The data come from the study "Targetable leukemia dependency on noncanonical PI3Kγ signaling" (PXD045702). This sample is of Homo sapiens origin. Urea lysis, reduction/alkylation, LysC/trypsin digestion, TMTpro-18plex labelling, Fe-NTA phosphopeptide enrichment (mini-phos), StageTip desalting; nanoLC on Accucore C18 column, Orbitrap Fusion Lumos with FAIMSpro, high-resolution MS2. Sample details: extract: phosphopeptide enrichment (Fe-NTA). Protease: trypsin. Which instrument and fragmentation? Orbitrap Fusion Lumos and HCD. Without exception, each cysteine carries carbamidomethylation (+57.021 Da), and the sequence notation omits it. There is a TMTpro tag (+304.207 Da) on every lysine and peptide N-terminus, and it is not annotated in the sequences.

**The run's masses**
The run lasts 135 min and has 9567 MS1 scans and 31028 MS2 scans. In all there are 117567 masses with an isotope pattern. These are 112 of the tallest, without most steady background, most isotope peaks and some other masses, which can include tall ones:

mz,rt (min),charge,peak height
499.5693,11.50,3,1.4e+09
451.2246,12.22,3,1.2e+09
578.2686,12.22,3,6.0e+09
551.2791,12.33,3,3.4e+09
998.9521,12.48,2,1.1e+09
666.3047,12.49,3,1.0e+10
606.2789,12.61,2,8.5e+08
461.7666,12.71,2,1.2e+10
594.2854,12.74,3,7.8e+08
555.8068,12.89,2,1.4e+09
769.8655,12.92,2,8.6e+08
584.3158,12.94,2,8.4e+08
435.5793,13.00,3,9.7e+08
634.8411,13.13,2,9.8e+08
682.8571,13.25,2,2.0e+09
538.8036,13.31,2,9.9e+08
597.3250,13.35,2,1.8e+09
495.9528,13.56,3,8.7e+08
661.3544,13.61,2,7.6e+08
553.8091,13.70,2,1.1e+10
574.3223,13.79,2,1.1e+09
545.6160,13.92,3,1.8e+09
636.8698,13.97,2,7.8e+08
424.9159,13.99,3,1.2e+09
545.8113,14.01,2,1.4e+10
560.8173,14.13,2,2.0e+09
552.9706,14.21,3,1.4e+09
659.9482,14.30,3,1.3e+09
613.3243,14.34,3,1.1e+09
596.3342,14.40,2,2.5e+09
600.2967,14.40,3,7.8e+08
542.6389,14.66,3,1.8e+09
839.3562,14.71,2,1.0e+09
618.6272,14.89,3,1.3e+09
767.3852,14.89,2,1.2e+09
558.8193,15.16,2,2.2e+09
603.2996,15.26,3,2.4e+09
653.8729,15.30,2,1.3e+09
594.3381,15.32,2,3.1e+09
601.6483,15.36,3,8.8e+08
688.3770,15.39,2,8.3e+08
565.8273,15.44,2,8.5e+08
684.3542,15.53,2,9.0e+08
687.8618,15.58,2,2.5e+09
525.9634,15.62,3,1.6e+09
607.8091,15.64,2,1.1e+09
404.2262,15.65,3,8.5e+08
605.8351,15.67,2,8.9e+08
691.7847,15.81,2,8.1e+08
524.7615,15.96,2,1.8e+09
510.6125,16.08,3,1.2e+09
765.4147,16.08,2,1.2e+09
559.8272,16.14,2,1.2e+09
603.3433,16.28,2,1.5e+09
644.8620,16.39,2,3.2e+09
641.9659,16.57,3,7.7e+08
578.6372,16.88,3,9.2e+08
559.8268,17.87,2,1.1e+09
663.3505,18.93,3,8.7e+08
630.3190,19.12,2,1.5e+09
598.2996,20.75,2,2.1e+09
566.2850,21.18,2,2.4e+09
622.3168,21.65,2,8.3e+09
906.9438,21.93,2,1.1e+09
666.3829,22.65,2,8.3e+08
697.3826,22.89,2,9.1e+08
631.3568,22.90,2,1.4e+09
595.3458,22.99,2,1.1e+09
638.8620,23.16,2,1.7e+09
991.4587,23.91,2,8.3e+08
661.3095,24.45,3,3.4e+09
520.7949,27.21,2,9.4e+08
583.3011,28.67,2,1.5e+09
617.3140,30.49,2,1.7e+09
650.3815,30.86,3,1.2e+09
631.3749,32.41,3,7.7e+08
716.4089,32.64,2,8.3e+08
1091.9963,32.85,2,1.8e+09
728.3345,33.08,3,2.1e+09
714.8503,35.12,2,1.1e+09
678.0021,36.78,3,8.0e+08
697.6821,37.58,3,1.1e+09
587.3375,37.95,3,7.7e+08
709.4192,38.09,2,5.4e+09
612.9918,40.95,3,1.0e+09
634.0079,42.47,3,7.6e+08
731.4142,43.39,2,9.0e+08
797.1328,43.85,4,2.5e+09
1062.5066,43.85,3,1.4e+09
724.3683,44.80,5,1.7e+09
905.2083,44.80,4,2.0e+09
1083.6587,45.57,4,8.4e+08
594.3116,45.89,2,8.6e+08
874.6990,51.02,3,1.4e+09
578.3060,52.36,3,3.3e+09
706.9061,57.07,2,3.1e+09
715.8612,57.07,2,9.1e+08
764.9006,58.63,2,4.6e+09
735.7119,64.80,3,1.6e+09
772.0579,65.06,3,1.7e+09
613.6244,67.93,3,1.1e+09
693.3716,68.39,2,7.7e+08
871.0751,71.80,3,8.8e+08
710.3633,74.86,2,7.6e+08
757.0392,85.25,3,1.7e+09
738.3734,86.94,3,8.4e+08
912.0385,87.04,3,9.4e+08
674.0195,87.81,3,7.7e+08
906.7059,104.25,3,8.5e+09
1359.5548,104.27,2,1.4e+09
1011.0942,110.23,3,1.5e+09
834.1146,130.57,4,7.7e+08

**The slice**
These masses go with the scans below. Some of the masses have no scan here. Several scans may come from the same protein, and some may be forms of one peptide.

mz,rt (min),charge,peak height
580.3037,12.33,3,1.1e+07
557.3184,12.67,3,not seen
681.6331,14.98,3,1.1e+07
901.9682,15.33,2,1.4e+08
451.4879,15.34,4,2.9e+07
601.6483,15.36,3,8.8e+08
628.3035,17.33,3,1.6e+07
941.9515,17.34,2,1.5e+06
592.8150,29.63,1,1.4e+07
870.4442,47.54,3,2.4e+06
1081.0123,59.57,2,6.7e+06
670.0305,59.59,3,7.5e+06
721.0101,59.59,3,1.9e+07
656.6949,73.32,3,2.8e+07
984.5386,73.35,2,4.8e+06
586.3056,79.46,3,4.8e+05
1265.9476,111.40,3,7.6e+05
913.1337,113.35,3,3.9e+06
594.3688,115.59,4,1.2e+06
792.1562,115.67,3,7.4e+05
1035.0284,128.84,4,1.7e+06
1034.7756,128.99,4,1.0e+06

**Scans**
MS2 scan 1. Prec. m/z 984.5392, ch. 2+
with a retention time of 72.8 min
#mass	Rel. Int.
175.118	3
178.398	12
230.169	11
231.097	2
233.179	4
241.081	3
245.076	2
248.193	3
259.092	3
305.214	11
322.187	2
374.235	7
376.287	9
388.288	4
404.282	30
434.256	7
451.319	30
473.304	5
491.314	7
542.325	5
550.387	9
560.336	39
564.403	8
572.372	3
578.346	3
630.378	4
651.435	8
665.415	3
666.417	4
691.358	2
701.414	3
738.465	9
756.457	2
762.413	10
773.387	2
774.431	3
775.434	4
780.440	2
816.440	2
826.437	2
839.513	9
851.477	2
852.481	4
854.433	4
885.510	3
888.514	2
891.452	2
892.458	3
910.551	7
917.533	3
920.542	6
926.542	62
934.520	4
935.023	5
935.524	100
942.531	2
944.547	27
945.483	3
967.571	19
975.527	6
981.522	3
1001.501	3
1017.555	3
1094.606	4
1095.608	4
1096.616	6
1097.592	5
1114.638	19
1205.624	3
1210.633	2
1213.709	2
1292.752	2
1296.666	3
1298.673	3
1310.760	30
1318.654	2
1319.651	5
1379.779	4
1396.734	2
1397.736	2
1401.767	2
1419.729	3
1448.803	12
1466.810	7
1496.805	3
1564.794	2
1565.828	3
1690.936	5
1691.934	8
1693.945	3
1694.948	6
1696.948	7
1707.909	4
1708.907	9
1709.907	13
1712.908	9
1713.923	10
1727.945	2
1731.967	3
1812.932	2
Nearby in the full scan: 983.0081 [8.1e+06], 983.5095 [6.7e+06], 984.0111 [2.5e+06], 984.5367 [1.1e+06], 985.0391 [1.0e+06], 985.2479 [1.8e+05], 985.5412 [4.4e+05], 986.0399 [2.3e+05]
Assigned peaks: 451.32 -> y1 +K, 564.40 -> y2 +I, 651.44 -> y3 +S, 738.47 -> y4 +S, 839.51 -> y5 +T, 910.55 -> y6 +A, 967.57 -> y7 +G, 1114.64 -> y8 +F, 1213.71 -> y9 +V, 1310.76 -> y10 +P, 1564.79 -> y12 +SS(ph), 404.28 -> b1 +V, 491.31 -> b2 +S, 854.43 -> b5 +S(ph)PV, 1001.50 -> b6 +F, 1292.75 -> y10-H2O, 1379.78 -> y11-H3PO4, 1466.81 -> y12-H3PO4, 473.30 -> b2-H2O, 560.34 -> b3-H3PO4, 756.46 -> b5-H3PO4, 376.29 -> a1, 826.44 -> a5, 975.53 -> p-H2O 2+, 305.21 -> whole tag
Best match: VSS(ph)PVFGATSSIK
Posterior probability: 99%
Competing matches: -
Protein: DNA endonuclease RBBP8 (RBBP8, Q99708)

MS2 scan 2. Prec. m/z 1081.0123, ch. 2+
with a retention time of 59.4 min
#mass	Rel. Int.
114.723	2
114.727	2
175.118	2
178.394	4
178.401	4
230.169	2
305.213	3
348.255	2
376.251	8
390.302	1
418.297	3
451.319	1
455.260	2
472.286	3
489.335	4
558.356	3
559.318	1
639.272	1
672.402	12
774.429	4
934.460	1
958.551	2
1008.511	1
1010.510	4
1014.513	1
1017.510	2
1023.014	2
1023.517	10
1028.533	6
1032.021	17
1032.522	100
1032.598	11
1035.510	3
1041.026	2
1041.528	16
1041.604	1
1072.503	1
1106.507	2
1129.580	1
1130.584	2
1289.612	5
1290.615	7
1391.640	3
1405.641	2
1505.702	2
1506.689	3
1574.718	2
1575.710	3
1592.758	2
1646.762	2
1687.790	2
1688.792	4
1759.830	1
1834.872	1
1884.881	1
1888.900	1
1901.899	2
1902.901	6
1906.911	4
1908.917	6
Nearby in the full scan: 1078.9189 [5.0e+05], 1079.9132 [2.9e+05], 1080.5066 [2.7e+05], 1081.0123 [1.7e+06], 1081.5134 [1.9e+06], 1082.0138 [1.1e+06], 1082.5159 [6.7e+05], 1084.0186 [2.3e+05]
Assigned peaks: 175.12 -> y1 +R, 472.29 -> y4 +PLS, 559.32 -> y5 +S, 672.40 -> y6 +L, 1028.53 -> y10, 1129.58 -> y11 +T, 1289.61 -> y12 +C, 376.25 -> b1 +A, 489.34 -> b2 +L, 455.26 -> y4-NH3, 1574.72 -> y15-H3PO4, 1687.79 -> y16-H3PO4, 558.36 -> b3-H3PO4, 774.43 -> b5-H3PO4, 934.46 -> b6-H3PO4, 1035.51 -> b7-H3PO4, 1391.64 -> b11-H3PO4, 1688.79 -> b14-H3PO4, 348.26 -> a1, 1032.02 -> p-H3PO4 2+, 1072.50 -> p-NH3 2+, 305.21 -> whole tag, 1130.58 -> y11 13C, 1290.62 -> y12 13C, 1575.71 -> y15-H3PO4 13C
Best match: ALS(ph)TDCTPSGDLSPLSR
Posterior probability: 95%
Competing matches: -
Protein: Arf-GAP with GTPase, ANK repeat and PH domain-containing protein 2 (AGAP2, Q99490)

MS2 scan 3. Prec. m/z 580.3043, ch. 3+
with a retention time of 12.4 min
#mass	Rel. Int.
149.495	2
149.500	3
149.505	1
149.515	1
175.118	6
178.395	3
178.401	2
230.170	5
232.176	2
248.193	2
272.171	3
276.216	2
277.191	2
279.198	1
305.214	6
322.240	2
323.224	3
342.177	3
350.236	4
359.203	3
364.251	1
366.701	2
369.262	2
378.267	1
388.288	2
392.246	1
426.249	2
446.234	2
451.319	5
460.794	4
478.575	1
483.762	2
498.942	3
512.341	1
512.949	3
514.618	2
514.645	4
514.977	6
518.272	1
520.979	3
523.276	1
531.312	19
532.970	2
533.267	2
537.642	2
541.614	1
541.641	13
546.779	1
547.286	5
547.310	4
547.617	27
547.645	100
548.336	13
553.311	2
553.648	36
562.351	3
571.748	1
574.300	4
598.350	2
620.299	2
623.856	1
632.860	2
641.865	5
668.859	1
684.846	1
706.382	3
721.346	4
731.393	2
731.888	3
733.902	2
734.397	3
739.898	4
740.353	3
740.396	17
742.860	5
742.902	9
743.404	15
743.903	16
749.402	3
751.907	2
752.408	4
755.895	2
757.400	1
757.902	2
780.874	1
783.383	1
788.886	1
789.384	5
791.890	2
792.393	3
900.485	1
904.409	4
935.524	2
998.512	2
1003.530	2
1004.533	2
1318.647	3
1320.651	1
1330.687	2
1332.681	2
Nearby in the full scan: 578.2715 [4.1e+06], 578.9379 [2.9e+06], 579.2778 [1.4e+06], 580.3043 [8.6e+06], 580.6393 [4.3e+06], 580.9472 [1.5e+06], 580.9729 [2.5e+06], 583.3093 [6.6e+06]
Assigned peaks: 175.12 -> y1 +R, 359.20 -> y3 +PS, 446.23 -> y4 +S, 533.27 -> y5 +S, 620.30 -> y6 +S, 721.35 -> y7 +T, 369.26 -> b1 2+ +K, 342.18 -> y3-NH3, 904.41 -> y10-H3PO4, 460.79 -> b4-H3PO4 2+, 598.35 -> b7-H3PO4 2+, 641.87 -> b8-H3PO4 2+, 733.90 -> b10-H3PO4 2+, 547.65 -> p-H3PO4 3+, 574.30 -> p-H2O 3+, 305.21 -> whole tag, 734.40 -> b10-H3PO4 2+ 13C
Best match: KGGS(ph)TSSSPSR
Posterior probability: 99%
Competing matches: -
Protein: Delta(14)-sterol reductase LBR (LBR, Q14739)

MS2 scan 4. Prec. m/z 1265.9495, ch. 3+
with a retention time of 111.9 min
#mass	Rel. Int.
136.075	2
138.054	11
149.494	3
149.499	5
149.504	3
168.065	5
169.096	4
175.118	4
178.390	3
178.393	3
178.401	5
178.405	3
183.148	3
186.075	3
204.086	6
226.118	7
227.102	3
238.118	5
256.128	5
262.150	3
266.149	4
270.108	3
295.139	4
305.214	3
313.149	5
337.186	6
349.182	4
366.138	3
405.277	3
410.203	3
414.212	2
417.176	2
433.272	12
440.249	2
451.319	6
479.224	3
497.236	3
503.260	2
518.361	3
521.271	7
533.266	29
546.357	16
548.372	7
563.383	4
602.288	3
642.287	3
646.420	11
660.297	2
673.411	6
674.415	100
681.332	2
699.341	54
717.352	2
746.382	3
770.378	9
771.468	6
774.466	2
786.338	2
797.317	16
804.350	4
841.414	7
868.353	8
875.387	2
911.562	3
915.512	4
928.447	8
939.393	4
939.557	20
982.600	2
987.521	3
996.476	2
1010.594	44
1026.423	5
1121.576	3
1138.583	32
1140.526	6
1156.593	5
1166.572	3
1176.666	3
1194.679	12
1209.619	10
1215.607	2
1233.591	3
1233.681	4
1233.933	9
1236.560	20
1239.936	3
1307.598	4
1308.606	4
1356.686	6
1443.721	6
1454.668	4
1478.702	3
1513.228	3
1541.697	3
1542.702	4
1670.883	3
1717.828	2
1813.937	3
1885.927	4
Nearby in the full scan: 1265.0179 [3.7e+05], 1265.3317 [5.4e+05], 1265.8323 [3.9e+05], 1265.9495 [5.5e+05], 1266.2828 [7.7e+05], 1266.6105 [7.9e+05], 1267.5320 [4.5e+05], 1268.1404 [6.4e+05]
Assigned peaks: 175.12 -> y1 +R, 262.15 -> y2 +S, 349.18 -> y3 +S, 533.27 -> y5 +PS, 797.32 -> y7 +PS(ph), 868.35 -> y8 +A, 939.39 -> y9 +A, 1026.42 -> y10 +S, 1236.56 -> y12 +PL, 1307.60 -> y13 +A, 1454.67 -> y14 +F, 1541.70 -> y15 +S, 433.27 -> b1 +Q, 546.36 -> b2 +L, 674.42 -> b3 +Q, 771.47 -> b4 +P, 939.56 -> b6 +PA, 1010.59 -> b7 +A, 1194.68 -> b9 +PS, 1813.94 -> b15, 602.29 -> y6-H3PO4, 699.34 -> y7-H3PO4, 770.38 -> y8-H3PO4, 841.41 -> y9-H3PO4, 928.45 -> y10-H3PO4, 521.27 -> y11-H3PO4 2+, 1138.58 -> y12-H3PO4, 1209.62 -> y13-H3PO4, 1356.69 -> y14-H3PO4, 1443.72 -> y15-H3PO4, 1176.67 -> b9-H2O, 405.28 -> a1, 518.36 -> a2, 646.42 -> a3, 911.56 -> a6, 982.60 -> a7, 169.10 -> internal PA, 226.12 -> internal QP, 238.12 -> internal APS-H2O, 256.13 -> internal APS, 266.15 -> internal PPA, 295.14 -> internal SPQ-H2O, 313.15 -> internal SPQ, 337.19 -> internal PPAA, 410.20 -> internal PSPQ, 440.25 -> internal PLSAA, 497.24 -> internal PSPQS, 660.30 -> internal PSPQSY, 136.08 -> Y immonium, 305.21 -> whole tag, 1308.61 -> y13 13C, 1542.70 -> y15 13C
Best match: QLQPPAAPSPQSYGSPASWSFAPLSAAPS(ph)PSSSR
Posterior probability: 99%
Competing matches: -
Protein: Lysine-specific demethylase RSBN1L (RSBN1L, Q6PCB5)

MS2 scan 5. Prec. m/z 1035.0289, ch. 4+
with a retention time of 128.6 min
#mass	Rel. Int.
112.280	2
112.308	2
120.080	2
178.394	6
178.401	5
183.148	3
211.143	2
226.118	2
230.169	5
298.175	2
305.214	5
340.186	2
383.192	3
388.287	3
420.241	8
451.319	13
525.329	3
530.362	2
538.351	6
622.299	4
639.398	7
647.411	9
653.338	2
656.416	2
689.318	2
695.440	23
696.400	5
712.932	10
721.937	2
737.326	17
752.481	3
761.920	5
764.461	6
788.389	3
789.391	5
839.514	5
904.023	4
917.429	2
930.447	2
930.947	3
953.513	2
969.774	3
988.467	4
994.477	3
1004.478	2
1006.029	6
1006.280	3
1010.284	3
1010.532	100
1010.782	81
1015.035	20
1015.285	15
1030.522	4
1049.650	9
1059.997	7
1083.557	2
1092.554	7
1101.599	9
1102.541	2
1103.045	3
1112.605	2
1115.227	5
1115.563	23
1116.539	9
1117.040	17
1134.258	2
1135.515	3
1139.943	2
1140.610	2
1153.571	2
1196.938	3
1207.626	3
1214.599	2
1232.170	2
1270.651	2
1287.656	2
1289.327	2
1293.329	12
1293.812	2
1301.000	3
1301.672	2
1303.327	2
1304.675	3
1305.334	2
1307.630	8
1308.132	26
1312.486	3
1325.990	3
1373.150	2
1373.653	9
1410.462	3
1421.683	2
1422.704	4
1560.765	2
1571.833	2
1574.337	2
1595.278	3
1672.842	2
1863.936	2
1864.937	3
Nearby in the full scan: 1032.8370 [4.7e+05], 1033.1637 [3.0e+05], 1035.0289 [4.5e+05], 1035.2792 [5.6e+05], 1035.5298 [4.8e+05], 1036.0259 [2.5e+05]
Assigned peaks: 451.32 -> y1 +K, 695.44 -> y3 +PF, 696.40 -> y6 2+ +PKS(ph), 761.92 -> y7 2+ +M, 420.24 -> b1 +D, 622.30 -> b3 +SD, 737.33 -> b4 +D, 1004.48 -> b7 +GPI, 1135.52 -> b8 +M, 930.45 -> b14 2+, 994.48 -> b15 2+ +Q, 1060.00 -> b16 2+ +M, 1116.54 -> b17 2+ +I, 1214.60 -> b19 2+ +PV, 1307.63 -> b21 2+ +AD, 1373.15 -> b22 2+ +M, 1421.68 -> b23 2+ +P, 764.46 -> y4-H3PO4, 1293.81 -> y6-H3PO4, 647.41 -> y6-H3PO4 2+, 712.93 -> y7-H3PO4 2+, 904.02 -> y11-H3PO4 2+, 1010.28 -> p-H3PO4 4+, 1030.52 -> p-NH3 4+, 383.19 -> internal DGPI, 120.08 -> F immonium, 305.21 -> whole tag, 930.95 -> b14 2+ 13C, 1010.53 -> p-H3PO4 4+ 13C, 1010.78 -> p-H3PO4 4+ 13C2, 1117.04 -> b17 2+ 13C, 1308.13 -> b21 2+ 13C, 1373.65 -> b22 2+ 13C
Best match: DSDDGPIMWVRPGEQMIPVADMPKS(ph)PFK with an M+1 precursor
Posterior probability: 99%
Competing matches: -
Protein: Lysine-specific demethylase RSBN1L (RSBN1L, Q6PCB5)

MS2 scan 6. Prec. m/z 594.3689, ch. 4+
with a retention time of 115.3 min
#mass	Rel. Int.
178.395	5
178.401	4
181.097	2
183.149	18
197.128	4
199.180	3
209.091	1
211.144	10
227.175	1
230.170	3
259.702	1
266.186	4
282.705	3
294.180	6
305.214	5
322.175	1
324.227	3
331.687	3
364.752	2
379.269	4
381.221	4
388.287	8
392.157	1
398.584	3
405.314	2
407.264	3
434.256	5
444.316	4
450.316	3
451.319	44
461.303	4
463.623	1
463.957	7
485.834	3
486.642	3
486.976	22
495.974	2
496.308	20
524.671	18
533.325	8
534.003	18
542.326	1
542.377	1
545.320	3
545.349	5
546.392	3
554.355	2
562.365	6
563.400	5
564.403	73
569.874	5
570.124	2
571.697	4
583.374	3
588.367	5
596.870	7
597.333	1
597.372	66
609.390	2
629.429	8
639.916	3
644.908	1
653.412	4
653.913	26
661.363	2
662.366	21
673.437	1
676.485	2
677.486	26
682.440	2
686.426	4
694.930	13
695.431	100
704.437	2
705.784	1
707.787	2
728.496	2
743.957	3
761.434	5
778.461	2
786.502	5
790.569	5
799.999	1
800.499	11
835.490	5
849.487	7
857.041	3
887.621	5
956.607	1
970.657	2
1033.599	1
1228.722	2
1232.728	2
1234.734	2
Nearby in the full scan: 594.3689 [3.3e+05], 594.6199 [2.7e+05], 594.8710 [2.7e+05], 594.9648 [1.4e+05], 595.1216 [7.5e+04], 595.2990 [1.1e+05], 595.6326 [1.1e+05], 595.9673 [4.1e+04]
Assigned peaks: 451.32 -> y1 +K, 564.40 -> y2 +L, 282.71 -> y2 2+, 677.49 -> y3 +I, 790.57 -> y4 +L, 887.62 -> y5 +P, 444.32 -> y5 2+, 857.04 -> y9 2+, 571.70 -> y9 3+, 434.26 -> b1 +E, 533.33 -> b2 +V, 662.37 -> b3 +E, 761.43 -> b4 +V, 597.37 -> b5 2+ +K, 653.91 -> b6 2+ +L, 849.49 -> b9 2+ +T(ph)PL, 546.39 -> y2-H2O, 970.66 -> y6-H3PO4, 485.83 -> y6-H3PO4 2+, 542.38 -> y7-H3PO4 2+, 588.37 -> b5-H2O 2+, 644.91 -> b6-H2O 2+, 695.43 -> b7-H3PO4 2+, 743.96 -> b8-H3PO4 2+, 800.50 -> b9-H3PO4 2+, 569.87 -> p-H3PO4 4+, 183.15 -> internal PL-CO, 199.18 -> internal LI-CO, 211.14 -> internal PL, 227.18 -> internal LI, 324.23 -> internal PLI, 392.16 -> internal LT(ph)P, 305.21 -> whole tag, 570.12 -> p-H3PO4 4+ 13C
Best match: EVEVKLT(ph)PLILK
Posterior probability: 99%
Competing matches: -
Protein: Delta(14)-sterol reductase LBR (LBR, Q14739)

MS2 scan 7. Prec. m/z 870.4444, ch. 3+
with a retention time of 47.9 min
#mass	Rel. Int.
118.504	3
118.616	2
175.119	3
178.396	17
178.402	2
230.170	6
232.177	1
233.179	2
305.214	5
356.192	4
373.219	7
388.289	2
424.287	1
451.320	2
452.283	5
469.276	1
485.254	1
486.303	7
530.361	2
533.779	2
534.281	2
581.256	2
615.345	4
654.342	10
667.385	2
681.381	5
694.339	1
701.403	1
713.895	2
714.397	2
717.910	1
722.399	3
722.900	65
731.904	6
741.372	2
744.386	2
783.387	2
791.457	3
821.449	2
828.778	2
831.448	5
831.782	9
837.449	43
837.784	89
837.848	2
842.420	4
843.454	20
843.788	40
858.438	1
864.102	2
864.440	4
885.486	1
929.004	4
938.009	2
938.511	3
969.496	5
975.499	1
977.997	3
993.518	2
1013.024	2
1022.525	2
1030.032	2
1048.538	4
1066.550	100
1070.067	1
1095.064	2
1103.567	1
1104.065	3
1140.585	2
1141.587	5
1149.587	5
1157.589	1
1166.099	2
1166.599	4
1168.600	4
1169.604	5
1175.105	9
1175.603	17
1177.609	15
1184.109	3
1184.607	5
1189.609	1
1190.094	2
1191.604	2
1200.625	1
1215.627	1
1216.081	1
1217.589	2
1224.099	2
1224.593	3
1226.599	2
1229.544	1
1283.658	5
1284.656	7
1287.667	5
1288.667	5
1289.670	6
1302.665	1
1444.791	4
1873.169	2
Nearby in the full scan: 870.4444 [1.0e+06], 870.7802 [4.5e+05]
Assigned peaks: 175.12 -> y1 +R, 373.22 -> y3 +PT, 486.30 -> y4 +L, 615.35 -> y5 +E, 744.39 -> y6 +E, 969.50 -> y8 +PQ, 485.25 -> y8 2+, 1066.55 -> y9 +P, 533.78 -> y9 2+, 978.00 -> y14 2+, 452.28 -> b1 +F, 654.34 -> b3 +SD, 741.37 -> b4 +S, 842.42 -> b5 +T, 681.38 -> b7 2+ +SK, 356.19 -> y3-NH3, 469.28 -> y4-NH3, 1048.54 -> y9-H2O, 1149.59 -> y10-H3PO4, 1229.54 -> y10-H2O, 885.49 -> y13-H3PO4 2+, 929.00 -> y14-H3PO4 2+, 1030.03 -> y16-H3PO4 2+, 1444.79 -> b8-H3PO4, 722.90 -> b8-H3PO4 2+, 1013.02 -> b13-H3PO4 2+, 424.29 -> a1, 837.45 -> p-H3PO4 3+, 864.10 -> p-H2O 3+, 864.44 -> p-NH3 3+, 581.26 -> internal PPQEE, 694.34 -> internal PPQEEL, 305.21 -> whole tag, 534.28 -> y9 2+ 13C, 837.78 -> p-H3PO4 3+ 13C
Best match: FSDSTSKT(ph)PPQEELPTR with an M+1 precursor
Posterior probability: 99%
Competing matches: -
Protein: DNA endonuclease RBBP8 (RBBP8, Q99708)

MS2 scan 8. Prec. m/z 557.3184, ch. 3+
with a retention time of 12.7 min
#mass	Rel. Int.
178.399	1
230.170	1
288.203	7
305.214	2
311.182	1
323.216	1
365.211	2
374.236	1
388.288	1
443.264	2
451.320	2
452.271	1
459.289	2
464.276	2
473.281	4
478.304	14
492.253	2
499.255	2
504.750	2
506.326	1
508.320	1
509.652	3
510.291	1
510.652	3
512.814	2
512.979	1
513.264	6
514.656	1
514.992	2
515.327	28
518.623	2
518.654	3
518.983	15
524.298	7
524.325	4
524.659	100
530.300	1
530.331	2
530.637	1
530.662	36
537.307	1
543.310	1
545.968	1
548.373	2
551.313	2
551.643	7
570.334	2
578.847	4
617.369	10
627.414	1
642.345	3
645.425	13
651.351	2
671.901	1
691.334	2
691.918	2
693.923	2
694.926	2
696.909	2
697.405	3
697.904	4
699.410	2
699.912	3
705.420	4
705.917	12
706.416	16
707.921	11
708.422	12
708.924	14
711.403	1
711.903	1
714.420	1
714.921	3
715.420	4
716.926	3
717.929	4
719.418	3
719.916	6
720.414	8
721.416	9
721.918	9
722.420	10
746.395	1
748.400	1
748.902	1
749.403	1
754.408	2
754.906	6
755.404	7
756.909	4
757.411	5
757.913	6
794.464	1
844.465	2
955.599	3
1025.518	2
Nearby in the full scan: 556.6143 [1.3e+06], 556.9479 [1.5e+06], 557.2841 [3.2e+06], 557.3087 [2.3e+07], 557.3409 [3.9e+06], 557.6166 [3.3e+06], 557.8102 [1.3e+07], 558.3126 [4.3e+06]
Assigned peaks: 451.32 -> y1 +K, 548.37 -> y2 +P, 645.43 -> y3 +P, 323.22 -> y3 2+, 955.60 -> y6 +PGR, 478.30 -> y6 2+, 1025.52 -> b6, 513.26 -> b6 2+, 627.41 -> y3-H2O, 512.81 -> y7-H3PO4 2+, 617.37 -> b3-H3PO4, 714.42 -> b4-H3PO4, 464.28 -> b6-H3PO4 2+, 504.75 -> b6-NH3 2+, 524.66 -> p-H3PO4 3+, 551.31 -> p-H2O 3+, 551.64 -> p-NH3 3+, 311.18 -> internal PGR, 305.21 -> whole tag
Best match: SRS(ph)PGRPPK
Posterior probability: 95%
Competing matches: S(ph)RSPGRPPK (prob. 5%)
Protein: Delta(14)-sterol reductase LBR (LBR, Q14739)

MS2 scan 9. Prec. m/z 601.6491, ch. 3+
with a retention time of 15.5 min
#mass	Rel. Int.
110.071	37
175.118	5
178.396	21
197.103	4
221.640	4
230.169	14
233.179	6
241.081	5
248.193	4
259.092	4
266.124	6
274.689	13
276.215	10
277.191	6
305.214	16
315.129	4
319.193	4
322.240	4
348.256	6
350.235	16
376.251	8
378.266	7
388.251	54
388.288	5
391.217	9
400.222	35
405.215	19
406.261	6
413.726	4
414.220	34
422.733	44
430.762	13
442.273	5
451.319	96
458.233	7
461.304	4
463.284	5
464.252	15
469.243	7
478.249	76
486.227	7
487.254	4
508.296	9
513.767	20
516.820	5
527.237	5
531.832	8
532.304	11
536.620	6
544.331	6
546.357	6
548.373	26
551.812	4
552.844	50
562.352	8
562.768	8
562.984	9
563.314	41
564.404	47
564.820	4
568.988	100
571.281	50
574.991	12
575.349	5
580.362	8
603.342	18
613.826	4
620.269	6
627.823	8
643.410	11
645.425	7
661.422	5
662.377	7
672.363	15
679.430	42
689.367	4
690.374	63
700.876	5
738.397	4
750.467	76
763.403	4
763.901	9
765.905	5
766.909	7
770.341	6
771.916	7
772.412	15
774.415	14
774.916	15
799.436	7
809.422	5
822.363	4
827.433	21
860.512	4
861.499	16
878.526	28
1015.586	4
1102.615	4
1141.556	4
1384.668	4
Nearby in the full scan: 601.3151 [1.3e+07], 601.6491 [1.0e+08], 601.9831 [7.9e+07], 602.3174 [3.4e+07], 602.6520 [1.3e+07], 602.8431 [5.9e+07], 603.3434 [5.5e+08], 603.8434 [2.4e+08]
Assigned peaks: 451.32 -> y1 +K, 564.40 -> y2 +I, 679.43 -> y3 +D, 750.47 -> y4 +A, 878.53 -> y5 +Q, 1015.59 -> y6 +H, 508.30 -> y6 2+, 1102.62 -> y7 +S, 551.81 -> y7 2+, 463.28 -> b2 +SA, 527.24 -> b7 2+, 620.27 -> b9 2+ +AD, 661.42 -> y3-H2O, 860.51 -> y5-H2O, 861.50 -> y5-NH3, 430.76 -> y5-H2O 2+, 532.30 -> b3-H3PO4, 603.34 -> b4-H3PO4, 690.37 -> b5-H3PO4, 770.34 -> b5-H2O, 827.43 -> b6-H3PO4, 414.22 -> b6-H3PO4 2+, 478.25 -> b7-H3PO4 2+, 513.77 -> b8-H3PO4 2+, 1141.56 -> b9-H3PO4, 571.28 -> b9-H3PO4 2+, 627.82 -> b10-H3PO4 2+, 568.99 -> p-H3PO4 3+, 266.12 -> internal HQ, 315.13 -> internal QAD, 110.07 -> H immonium, 305.21 -> whole tag
Best match: SAS(ph)ASHQADIK
Posterior probability: 90%
Competing matches: S(ph)ASASHQADIK (prob. 5%)
Protein: Delta(14)-sterol reductase LBR (LBR, Q14739)

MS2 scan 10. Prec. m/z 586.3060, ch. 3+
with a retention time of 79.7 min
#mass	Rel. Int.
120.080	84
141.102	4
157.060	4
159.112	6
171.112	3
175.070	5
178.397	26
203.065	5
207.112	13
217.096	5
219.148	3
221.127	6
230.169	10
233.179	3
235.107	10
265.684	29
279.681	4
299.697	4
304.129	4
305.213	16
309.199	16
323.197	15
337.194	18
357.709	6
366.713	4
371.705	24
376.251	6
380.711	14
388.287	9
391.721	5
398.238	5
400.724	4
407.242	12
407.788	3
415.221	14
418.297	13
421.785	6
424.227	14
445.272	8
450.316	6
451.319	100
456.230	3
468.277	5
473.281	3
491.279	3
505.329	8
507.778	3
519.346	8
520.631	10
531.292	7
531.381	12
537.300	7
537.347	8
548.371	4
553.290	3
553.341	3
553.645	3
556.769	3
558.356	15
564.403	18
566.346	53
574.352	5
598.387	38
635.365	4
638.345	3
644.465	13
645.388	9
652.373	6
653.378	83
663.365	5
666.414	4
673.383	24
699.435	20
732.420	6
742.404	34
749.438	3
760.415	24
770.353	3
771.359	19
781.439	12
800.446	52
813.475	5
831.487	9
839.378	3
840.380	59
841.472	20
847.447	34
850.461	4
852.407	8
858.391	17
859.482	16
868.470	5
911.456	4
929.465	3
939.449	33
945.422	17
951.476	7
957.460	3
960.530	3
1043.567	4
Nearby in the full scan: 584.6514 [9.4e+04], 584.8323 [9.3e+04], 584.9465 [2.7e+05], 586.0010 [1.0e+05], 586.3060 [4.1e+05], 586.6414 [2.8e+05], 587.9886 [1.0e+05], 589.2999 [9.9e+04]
Assigned peaks: 451.32 -> y1 +K, 566.35 -> y2 +D, 653.38 -> y3 +S, 800.45 -> y4 +F, 400.72 -> y4 2+, 376.25 -> b1 +A, 771.36 -> b4 +S(ph)LD, 858.39 -> b5 +S, 957.46 -> b6 +V, 635.37 -> y3-H2O, 391.72 -> y4-H2O 2+, 445.27 -> b2-H3PO4, 558.36 -> b3-H3PO4, 673.38 -> b4-H3PO4, 760.42 -> b5-H3PO4, 840.38 -> b5-H2O, 859.48 -> b6-H3PO4, 939.45 -> b6-H2O, 929.47 -> a6, 553.65 -> p-H3PO4 3+, 175.07 -> internal DS-CO, 203.07 -> internal DS, 207.11 -> internal FS-CO, 217.10 -> internal FS-H2O, 235.11 -> internal FS, 415.22 -> internal LDSV, 120.08 -> F immonium, 305.21 -> whole tag
Best match: AS(ph)LDSVFSDK
Posterior probability: 99%
Competing matches: -
Protein: Lysine-specific demethylase RSBN1L (RSBN1L, Q6PCB5)

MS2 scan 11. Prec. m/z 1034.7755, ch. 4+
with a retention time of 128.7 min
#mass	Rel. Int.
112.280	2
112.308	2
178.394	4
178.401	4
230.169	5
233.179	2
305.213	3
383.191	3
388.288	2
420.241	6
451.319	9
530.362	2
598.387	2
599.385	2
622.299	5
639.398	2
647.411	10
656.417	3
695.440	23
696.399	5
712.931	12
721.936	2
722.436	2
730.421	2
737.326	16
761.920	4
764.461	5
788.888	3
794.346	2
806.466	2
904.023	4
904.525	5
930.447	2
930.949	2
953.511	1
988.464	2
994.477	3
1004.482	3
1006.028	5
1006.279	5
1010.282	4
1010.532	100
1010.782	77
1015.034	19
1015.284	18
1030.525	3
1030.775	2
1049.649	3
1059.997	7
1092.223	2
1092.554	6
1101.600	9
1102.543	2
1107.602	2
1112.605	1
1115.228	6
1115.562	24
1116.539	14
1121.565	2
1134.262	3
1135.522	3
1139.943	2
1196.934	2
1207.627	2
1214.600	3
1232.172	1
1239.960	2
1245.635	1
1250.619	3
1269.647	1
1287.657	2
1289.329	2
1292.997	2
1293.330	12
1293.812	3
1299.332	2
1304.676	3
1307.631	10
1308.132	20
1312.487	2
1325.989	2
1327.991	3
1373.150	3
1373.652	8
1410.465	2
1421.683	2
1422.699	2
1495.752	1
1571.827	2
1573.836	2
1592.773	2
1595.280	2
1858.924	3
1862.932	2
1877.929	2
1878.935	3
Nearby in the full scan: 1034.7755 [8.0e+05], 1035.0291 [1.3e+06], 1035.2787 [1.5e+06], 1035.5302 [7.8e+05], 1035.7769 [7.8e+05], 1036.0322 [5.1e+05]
Assigned peaks: 451.32 -> y1 +K, 598.39 -> y2 +F, 695.44 -> y3 +P, 696.40 -> y6 2+ +PKS(ph), 761.92 -> y7 2+ +M, 1858.92 -> y27 2+, 420.24 -> b1 +D, 622.30 -> b3 +SD, 737.33 -> b4 +D, 794.35 -> b5 +G, 1004.48 -> b7 +PI, 1135.52 -> b8 +M, 788.89 -> b11 2+ +WVR, 930.45 -> b14 2+ +PGE, 994.48 -> b15 2+ +Q, 1060.00 -> b16 2+ +M, 1116.54 -> b17 2+ +I, 1214.60 -> b19 2+ +PV, 1307.63 -> b21 2+ +AD, 1373.15 -> b22 2+ +M, 1421.68 -> b23 2+ +P, 1092.22 -> b24 3+ +K, 764.46 -> y4-H3PO4, 1293.81 -> y6-H3PO4, 647.41 -> y6-H3PO4 2+, 712.93 -> y7-H3PO4 2+, 904.02 -> y11-H3PO4 2+, 1010.28 -> p-H3PO4 4+, 1030.53 -> p-NH3 4+, 383.19 -> internal DGPI, 305.21 -> whole tag, 904.53 -> y11-H3PO4 2+ 13C, 930.95 -> b14 2+ 13C, 1030.78 -> p-NH3 4+ 13C, 1092.55 -> b24 3+ 13C, 1308.13 -> b21 2+ 13C, 1373.65 -> b22 2+ 13C
Best match: DSDDGPIMWVRPGEQMIPVADMPKS(ph)PFK
Posterior probability: 99%
Competing matches: -
Protein: Lysine-specific demethylase RSBN1L (RSBN1L, Q6PCB5)

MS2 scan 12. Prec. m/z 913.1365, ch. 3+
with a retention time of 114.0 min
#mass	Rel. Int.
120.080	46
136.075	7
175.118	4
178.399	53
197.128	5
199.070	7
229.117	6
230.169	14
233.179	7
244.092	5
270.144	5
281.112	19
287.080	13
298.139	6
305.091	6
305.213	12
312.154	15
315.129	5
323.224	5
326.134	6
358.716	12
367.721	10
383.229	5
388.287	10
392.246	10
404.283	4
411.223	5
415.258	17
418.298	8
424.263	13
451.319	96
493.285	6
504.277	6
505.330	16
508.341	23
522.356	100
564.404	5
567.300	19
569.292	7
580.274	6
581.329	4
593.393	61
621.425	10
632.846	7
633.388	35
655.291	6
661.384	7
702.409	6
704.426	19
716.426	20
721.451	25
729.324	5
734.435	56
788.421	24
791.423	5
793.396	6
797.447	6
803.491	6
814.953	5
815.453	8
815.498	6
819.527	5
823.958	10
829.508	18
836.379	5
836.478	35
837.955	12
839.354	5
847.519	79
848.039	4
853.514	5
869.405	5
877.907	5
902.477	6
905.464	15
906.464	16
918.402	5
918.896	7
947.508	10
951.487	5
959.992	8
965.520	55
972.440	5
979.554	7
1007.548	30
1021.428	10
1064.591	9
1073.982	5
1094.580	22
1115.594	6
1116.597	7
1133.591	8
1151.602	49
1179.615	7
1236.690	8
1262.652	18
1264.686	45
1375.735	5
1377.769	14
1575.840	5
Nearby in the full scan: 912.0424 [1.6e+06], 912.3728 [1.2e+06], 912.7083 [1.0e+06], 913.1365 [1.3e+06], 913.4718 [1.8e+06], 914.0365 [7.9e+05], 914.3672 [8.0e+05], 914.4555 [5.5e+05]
Assigned peaks: 451.32 -> y1 +K, 522.36 -> y2 +A, 593.39 -> y3 +A, 721.45 -> y4 +Q, 836.48 -> y5 +D, 965.52 -> y6 +E, 1064.59 -> y7 +V, 1179.62 -> y8 +D, 392.25 -> b1 +S, 505.33 -> b2 +I, 633.39 -> b3 +Q, 734.44 -> b4 +T, 847.52 -> b5 +I, 1007.55 -> b6 +C, 1094.58 -> b7 +S, 1151.60 -> b8 +G, 1264.69 -> b9 +L, 1377.77 -> b10 +L, 704.43 -> y4-NH3, 947.51 -> y6-H2O, 1262.65 -> y9-H3PO4, 1375.74 -> y10-H3PO4, 716.43 -> b4-H2O, 829.51 -> b5-H2O, 1133.59 -> b8-H2O, 1575.84 -> b12-H3PO4, 819.53 -> a5, 979.55 -> a6, 1236.69 -> a9, 229.12 -> internal VE, 244.09 -> internal DQ, 287.08 -> internal CSG-H2O, 305.09 -> internal CSG, 315.13 -> internal DQA, 305.21 -> whole tag
Best match: SIQTICSGLLT(ph)DVEDQAAK
Posterior probability: 99%
Competing matches: -
Protein: Lysine-specific demethylase RSBN1L (RSBN1L, Q6PCB5)

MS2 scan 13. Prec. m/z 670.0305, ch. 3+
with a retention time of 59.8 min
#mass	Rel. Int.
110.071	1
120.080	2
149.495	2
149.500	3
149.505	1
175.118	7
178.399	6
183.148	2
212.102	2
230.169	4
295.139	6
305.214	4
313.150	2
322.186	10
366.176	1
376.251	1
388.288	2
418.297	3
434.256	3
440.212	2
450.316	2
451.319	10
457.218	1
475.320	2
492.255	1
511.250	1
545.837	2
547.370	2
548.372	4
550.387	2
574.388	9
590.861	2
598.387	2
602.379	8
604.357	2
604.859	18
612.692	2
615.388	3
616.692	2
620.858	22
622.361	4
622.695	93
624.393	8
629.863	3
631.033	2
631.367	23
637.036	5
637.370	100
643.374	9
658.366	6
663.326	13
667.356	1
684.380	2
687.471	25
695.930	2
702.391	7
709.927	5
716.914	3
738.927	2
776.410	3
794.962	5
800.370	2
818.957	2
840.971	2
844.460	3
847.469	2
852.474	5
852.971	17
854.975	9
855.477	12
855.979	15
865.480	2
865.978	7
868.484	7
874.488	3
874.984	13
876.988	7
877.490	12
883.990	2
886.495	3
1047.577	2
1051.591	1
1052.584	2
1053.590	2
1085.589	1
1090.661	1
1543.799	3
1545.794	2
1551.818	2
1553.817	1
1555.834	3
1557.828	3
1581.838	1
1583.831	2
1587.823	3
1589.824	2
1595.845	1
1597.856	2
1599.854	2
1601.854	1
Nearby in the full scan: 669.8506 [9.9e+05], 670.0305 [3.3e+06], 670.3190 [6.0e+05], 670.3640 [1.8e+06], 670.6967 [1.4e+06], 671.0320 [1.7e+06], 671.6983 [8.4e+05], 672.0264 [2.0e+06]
Assigned peaks: 175.12 -> y1 +R, 322.19 -> y2 +F, 800.37 -> y6, 434.26 -> b1 +E, 663.33 -> b3 +ND, 776.41 -> b4 +I, 604.86 -> b5 2+ +K, 709.93 -> b7 2+ +PL, 492.26 -> y4-H3PO4, 702.39 -> y6-H3PO4, 624.39 -> y8-H3PO4 2+, 738.93 -> y10-H3PO4 2+, 794.96 -> b9-H3PO4 2+, 637.37 -> p-H3PO4 3+, 120.08 -> F immonium, 305.21 -> whole tag
Best match: ENDIKPLTS(ph)FR
Posterior probability: 75%
Competing matches: ENDIKPLT(ph)SFR (prob. 25%)
Protein: Delta(14)-sterol reductase LBR (LBR, Q14739)

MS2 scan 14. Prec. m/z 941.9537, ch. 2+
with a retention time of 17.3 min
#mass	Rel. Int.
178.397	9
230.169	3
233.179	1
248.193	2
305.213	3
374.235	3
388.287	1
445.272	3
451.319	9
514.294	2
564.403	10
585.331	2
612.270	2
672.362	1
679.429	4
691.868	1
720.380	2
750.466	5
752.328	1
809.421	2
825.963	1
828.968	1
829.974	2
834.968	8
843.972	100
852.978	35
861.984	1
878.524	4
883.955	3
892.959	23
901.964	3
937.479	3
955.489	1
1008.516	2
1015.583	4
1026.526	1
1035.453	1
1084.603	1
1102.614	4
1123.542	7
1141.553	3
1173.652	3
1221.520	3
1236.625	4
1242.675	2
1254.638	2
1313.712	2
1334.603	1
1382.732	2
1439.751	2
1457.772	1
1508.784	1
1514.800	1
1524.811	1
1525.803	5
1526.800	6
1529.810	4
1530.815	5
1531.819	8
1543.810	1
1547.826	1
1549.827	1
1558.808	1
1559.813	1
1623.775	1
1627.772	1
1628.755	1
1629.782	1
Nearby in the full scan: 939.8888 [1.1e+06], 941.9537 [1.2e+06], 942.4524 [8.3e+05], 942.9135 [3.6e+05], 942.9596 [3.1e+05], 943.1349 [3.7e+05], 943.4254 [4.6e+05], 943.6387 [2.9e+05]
Relative to scan 9, this peptide measures about 79.97 Da heavier. The peaks in common include that scan's y1, y2, y3, y4, y5, y6 and y7.
Assigned peaks: 451.32 -> y1 +K, 564.40 -> y2 +I, 679.43 -> y3 +D, 750.47 -> y4 +A, 878.52 -> y5 +Q, 1015.58 -> y6 +H, 1102.61 -> y7 +S, 1173.65 -> y8 +A, 1084.60 -> y7-H2O, 1242.68 -> y9-H3PO4, 1313.71 -> y10-H3PO4, 445.27 -> b2-H3PO4, 612.27 -> b3-H3PO4, 1035.45 -> b7-H3PO4, 1221.52 -> b9-H3PO4, 1334.60 -> b10-H3PO4, 892.96 -> p-H3PO4 2+, 305.21 -> whole tag
Best match: S(ph)AS(ph)ASHQADIK
Posterior probability: 99%
Competing matches: -
Protein: Delta(14)-sterol reductase LBR (LBR, Q14739)

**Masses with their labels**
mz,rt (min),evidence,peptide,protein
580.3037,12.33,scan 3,KGGS(ph)TSSSPSR,LBR
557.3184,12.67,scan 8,SRS(ph)PGRPPK (site uncertain),LBR
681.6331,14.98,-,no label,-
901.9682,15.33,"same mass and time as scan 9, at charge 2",SAS(ph)ASHQADIK (site uncertain),LBR
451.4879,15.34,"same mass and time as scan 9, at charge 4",SAS(ph)ASHQADIK (site uncertain),LBR
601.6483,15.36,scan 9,SAS(ph)ASHQADIK (site uncertain),LBR
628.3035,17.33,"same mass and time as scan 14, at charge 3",S(ph)AS(ph)ASHQADIK,LBR
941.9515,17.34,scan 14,S(ph)AS(ph)ASHQADIK,LBR
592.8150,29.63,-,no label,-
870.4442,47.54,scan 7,FSDSTSKT(ph)PPQEELPTR with an M+1 precursor,RBBP8
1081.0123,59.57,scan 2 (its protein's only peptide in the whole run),ALS(ph)TDCTPSGDLSPLSR,AGAP2 (rests on one peptide)
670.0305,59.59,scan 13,ENDIKPLTS(ph)FR (site uncertain),LBR
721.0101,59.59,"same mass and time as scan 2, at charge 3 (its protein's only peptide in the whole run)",ALS(ph)TDCTPSGDLSPLSR,AGAP2 (rests on one peptide)
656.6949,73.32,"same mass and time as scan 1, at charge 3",VSS(ph)PVFGATSSIK,RBBP8
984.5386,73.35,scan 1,VSS(ph)PVFGATSSIK,RBBP8
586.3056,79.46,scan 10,AS(ph)LDSVFSDK,RSBN1L
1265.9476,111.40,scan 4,QLQPPAAPSPQSYGSPASWSFAPLSAAPS(ph)PSSSR,RSBN1L
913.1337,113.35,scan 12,SIQTICSGLLT(ph)DVEDQAAK,RSBN1L
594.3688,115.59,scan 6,EVEVKLT(ph)PLILK,LBR
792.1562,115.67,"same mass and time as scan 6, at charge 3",EVEVKLT(ph)PLILK,LBR
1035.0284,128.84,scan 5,DSDDGPIMWVRPGEQMIPVADMPKS(ph)PFK with an M+1 precursor,RSBN1L
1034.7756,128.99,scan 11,DSDDGPIMWVRPGEQMIPVADMPKS(ph)PFK,RSBN1L

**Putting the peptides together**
- Scans 1 and 7: 2 peptides of DNA endonuclease RBBP8 (RBBP8, Q99708). These scans cover residues 308-337 of its 897 residues.
- Scans 3, 6, 8, 9, 13 and 14: 5 peptides of Delta(14)-sterol reductase LBR (LBR, Q14739). These scans cover residues 51-61, 64-74, 84-92, 97-107 and 112-123 of its 615 residues.
- Scans 4, 5, 10, 11 and 12: 4 peptides of Lysine-specific demethylase RSBN1L (RSBN1L, Q6PCB5). These scans cover residues 68-101, 275-293, 512-539 and 733-742 of its 846 residues.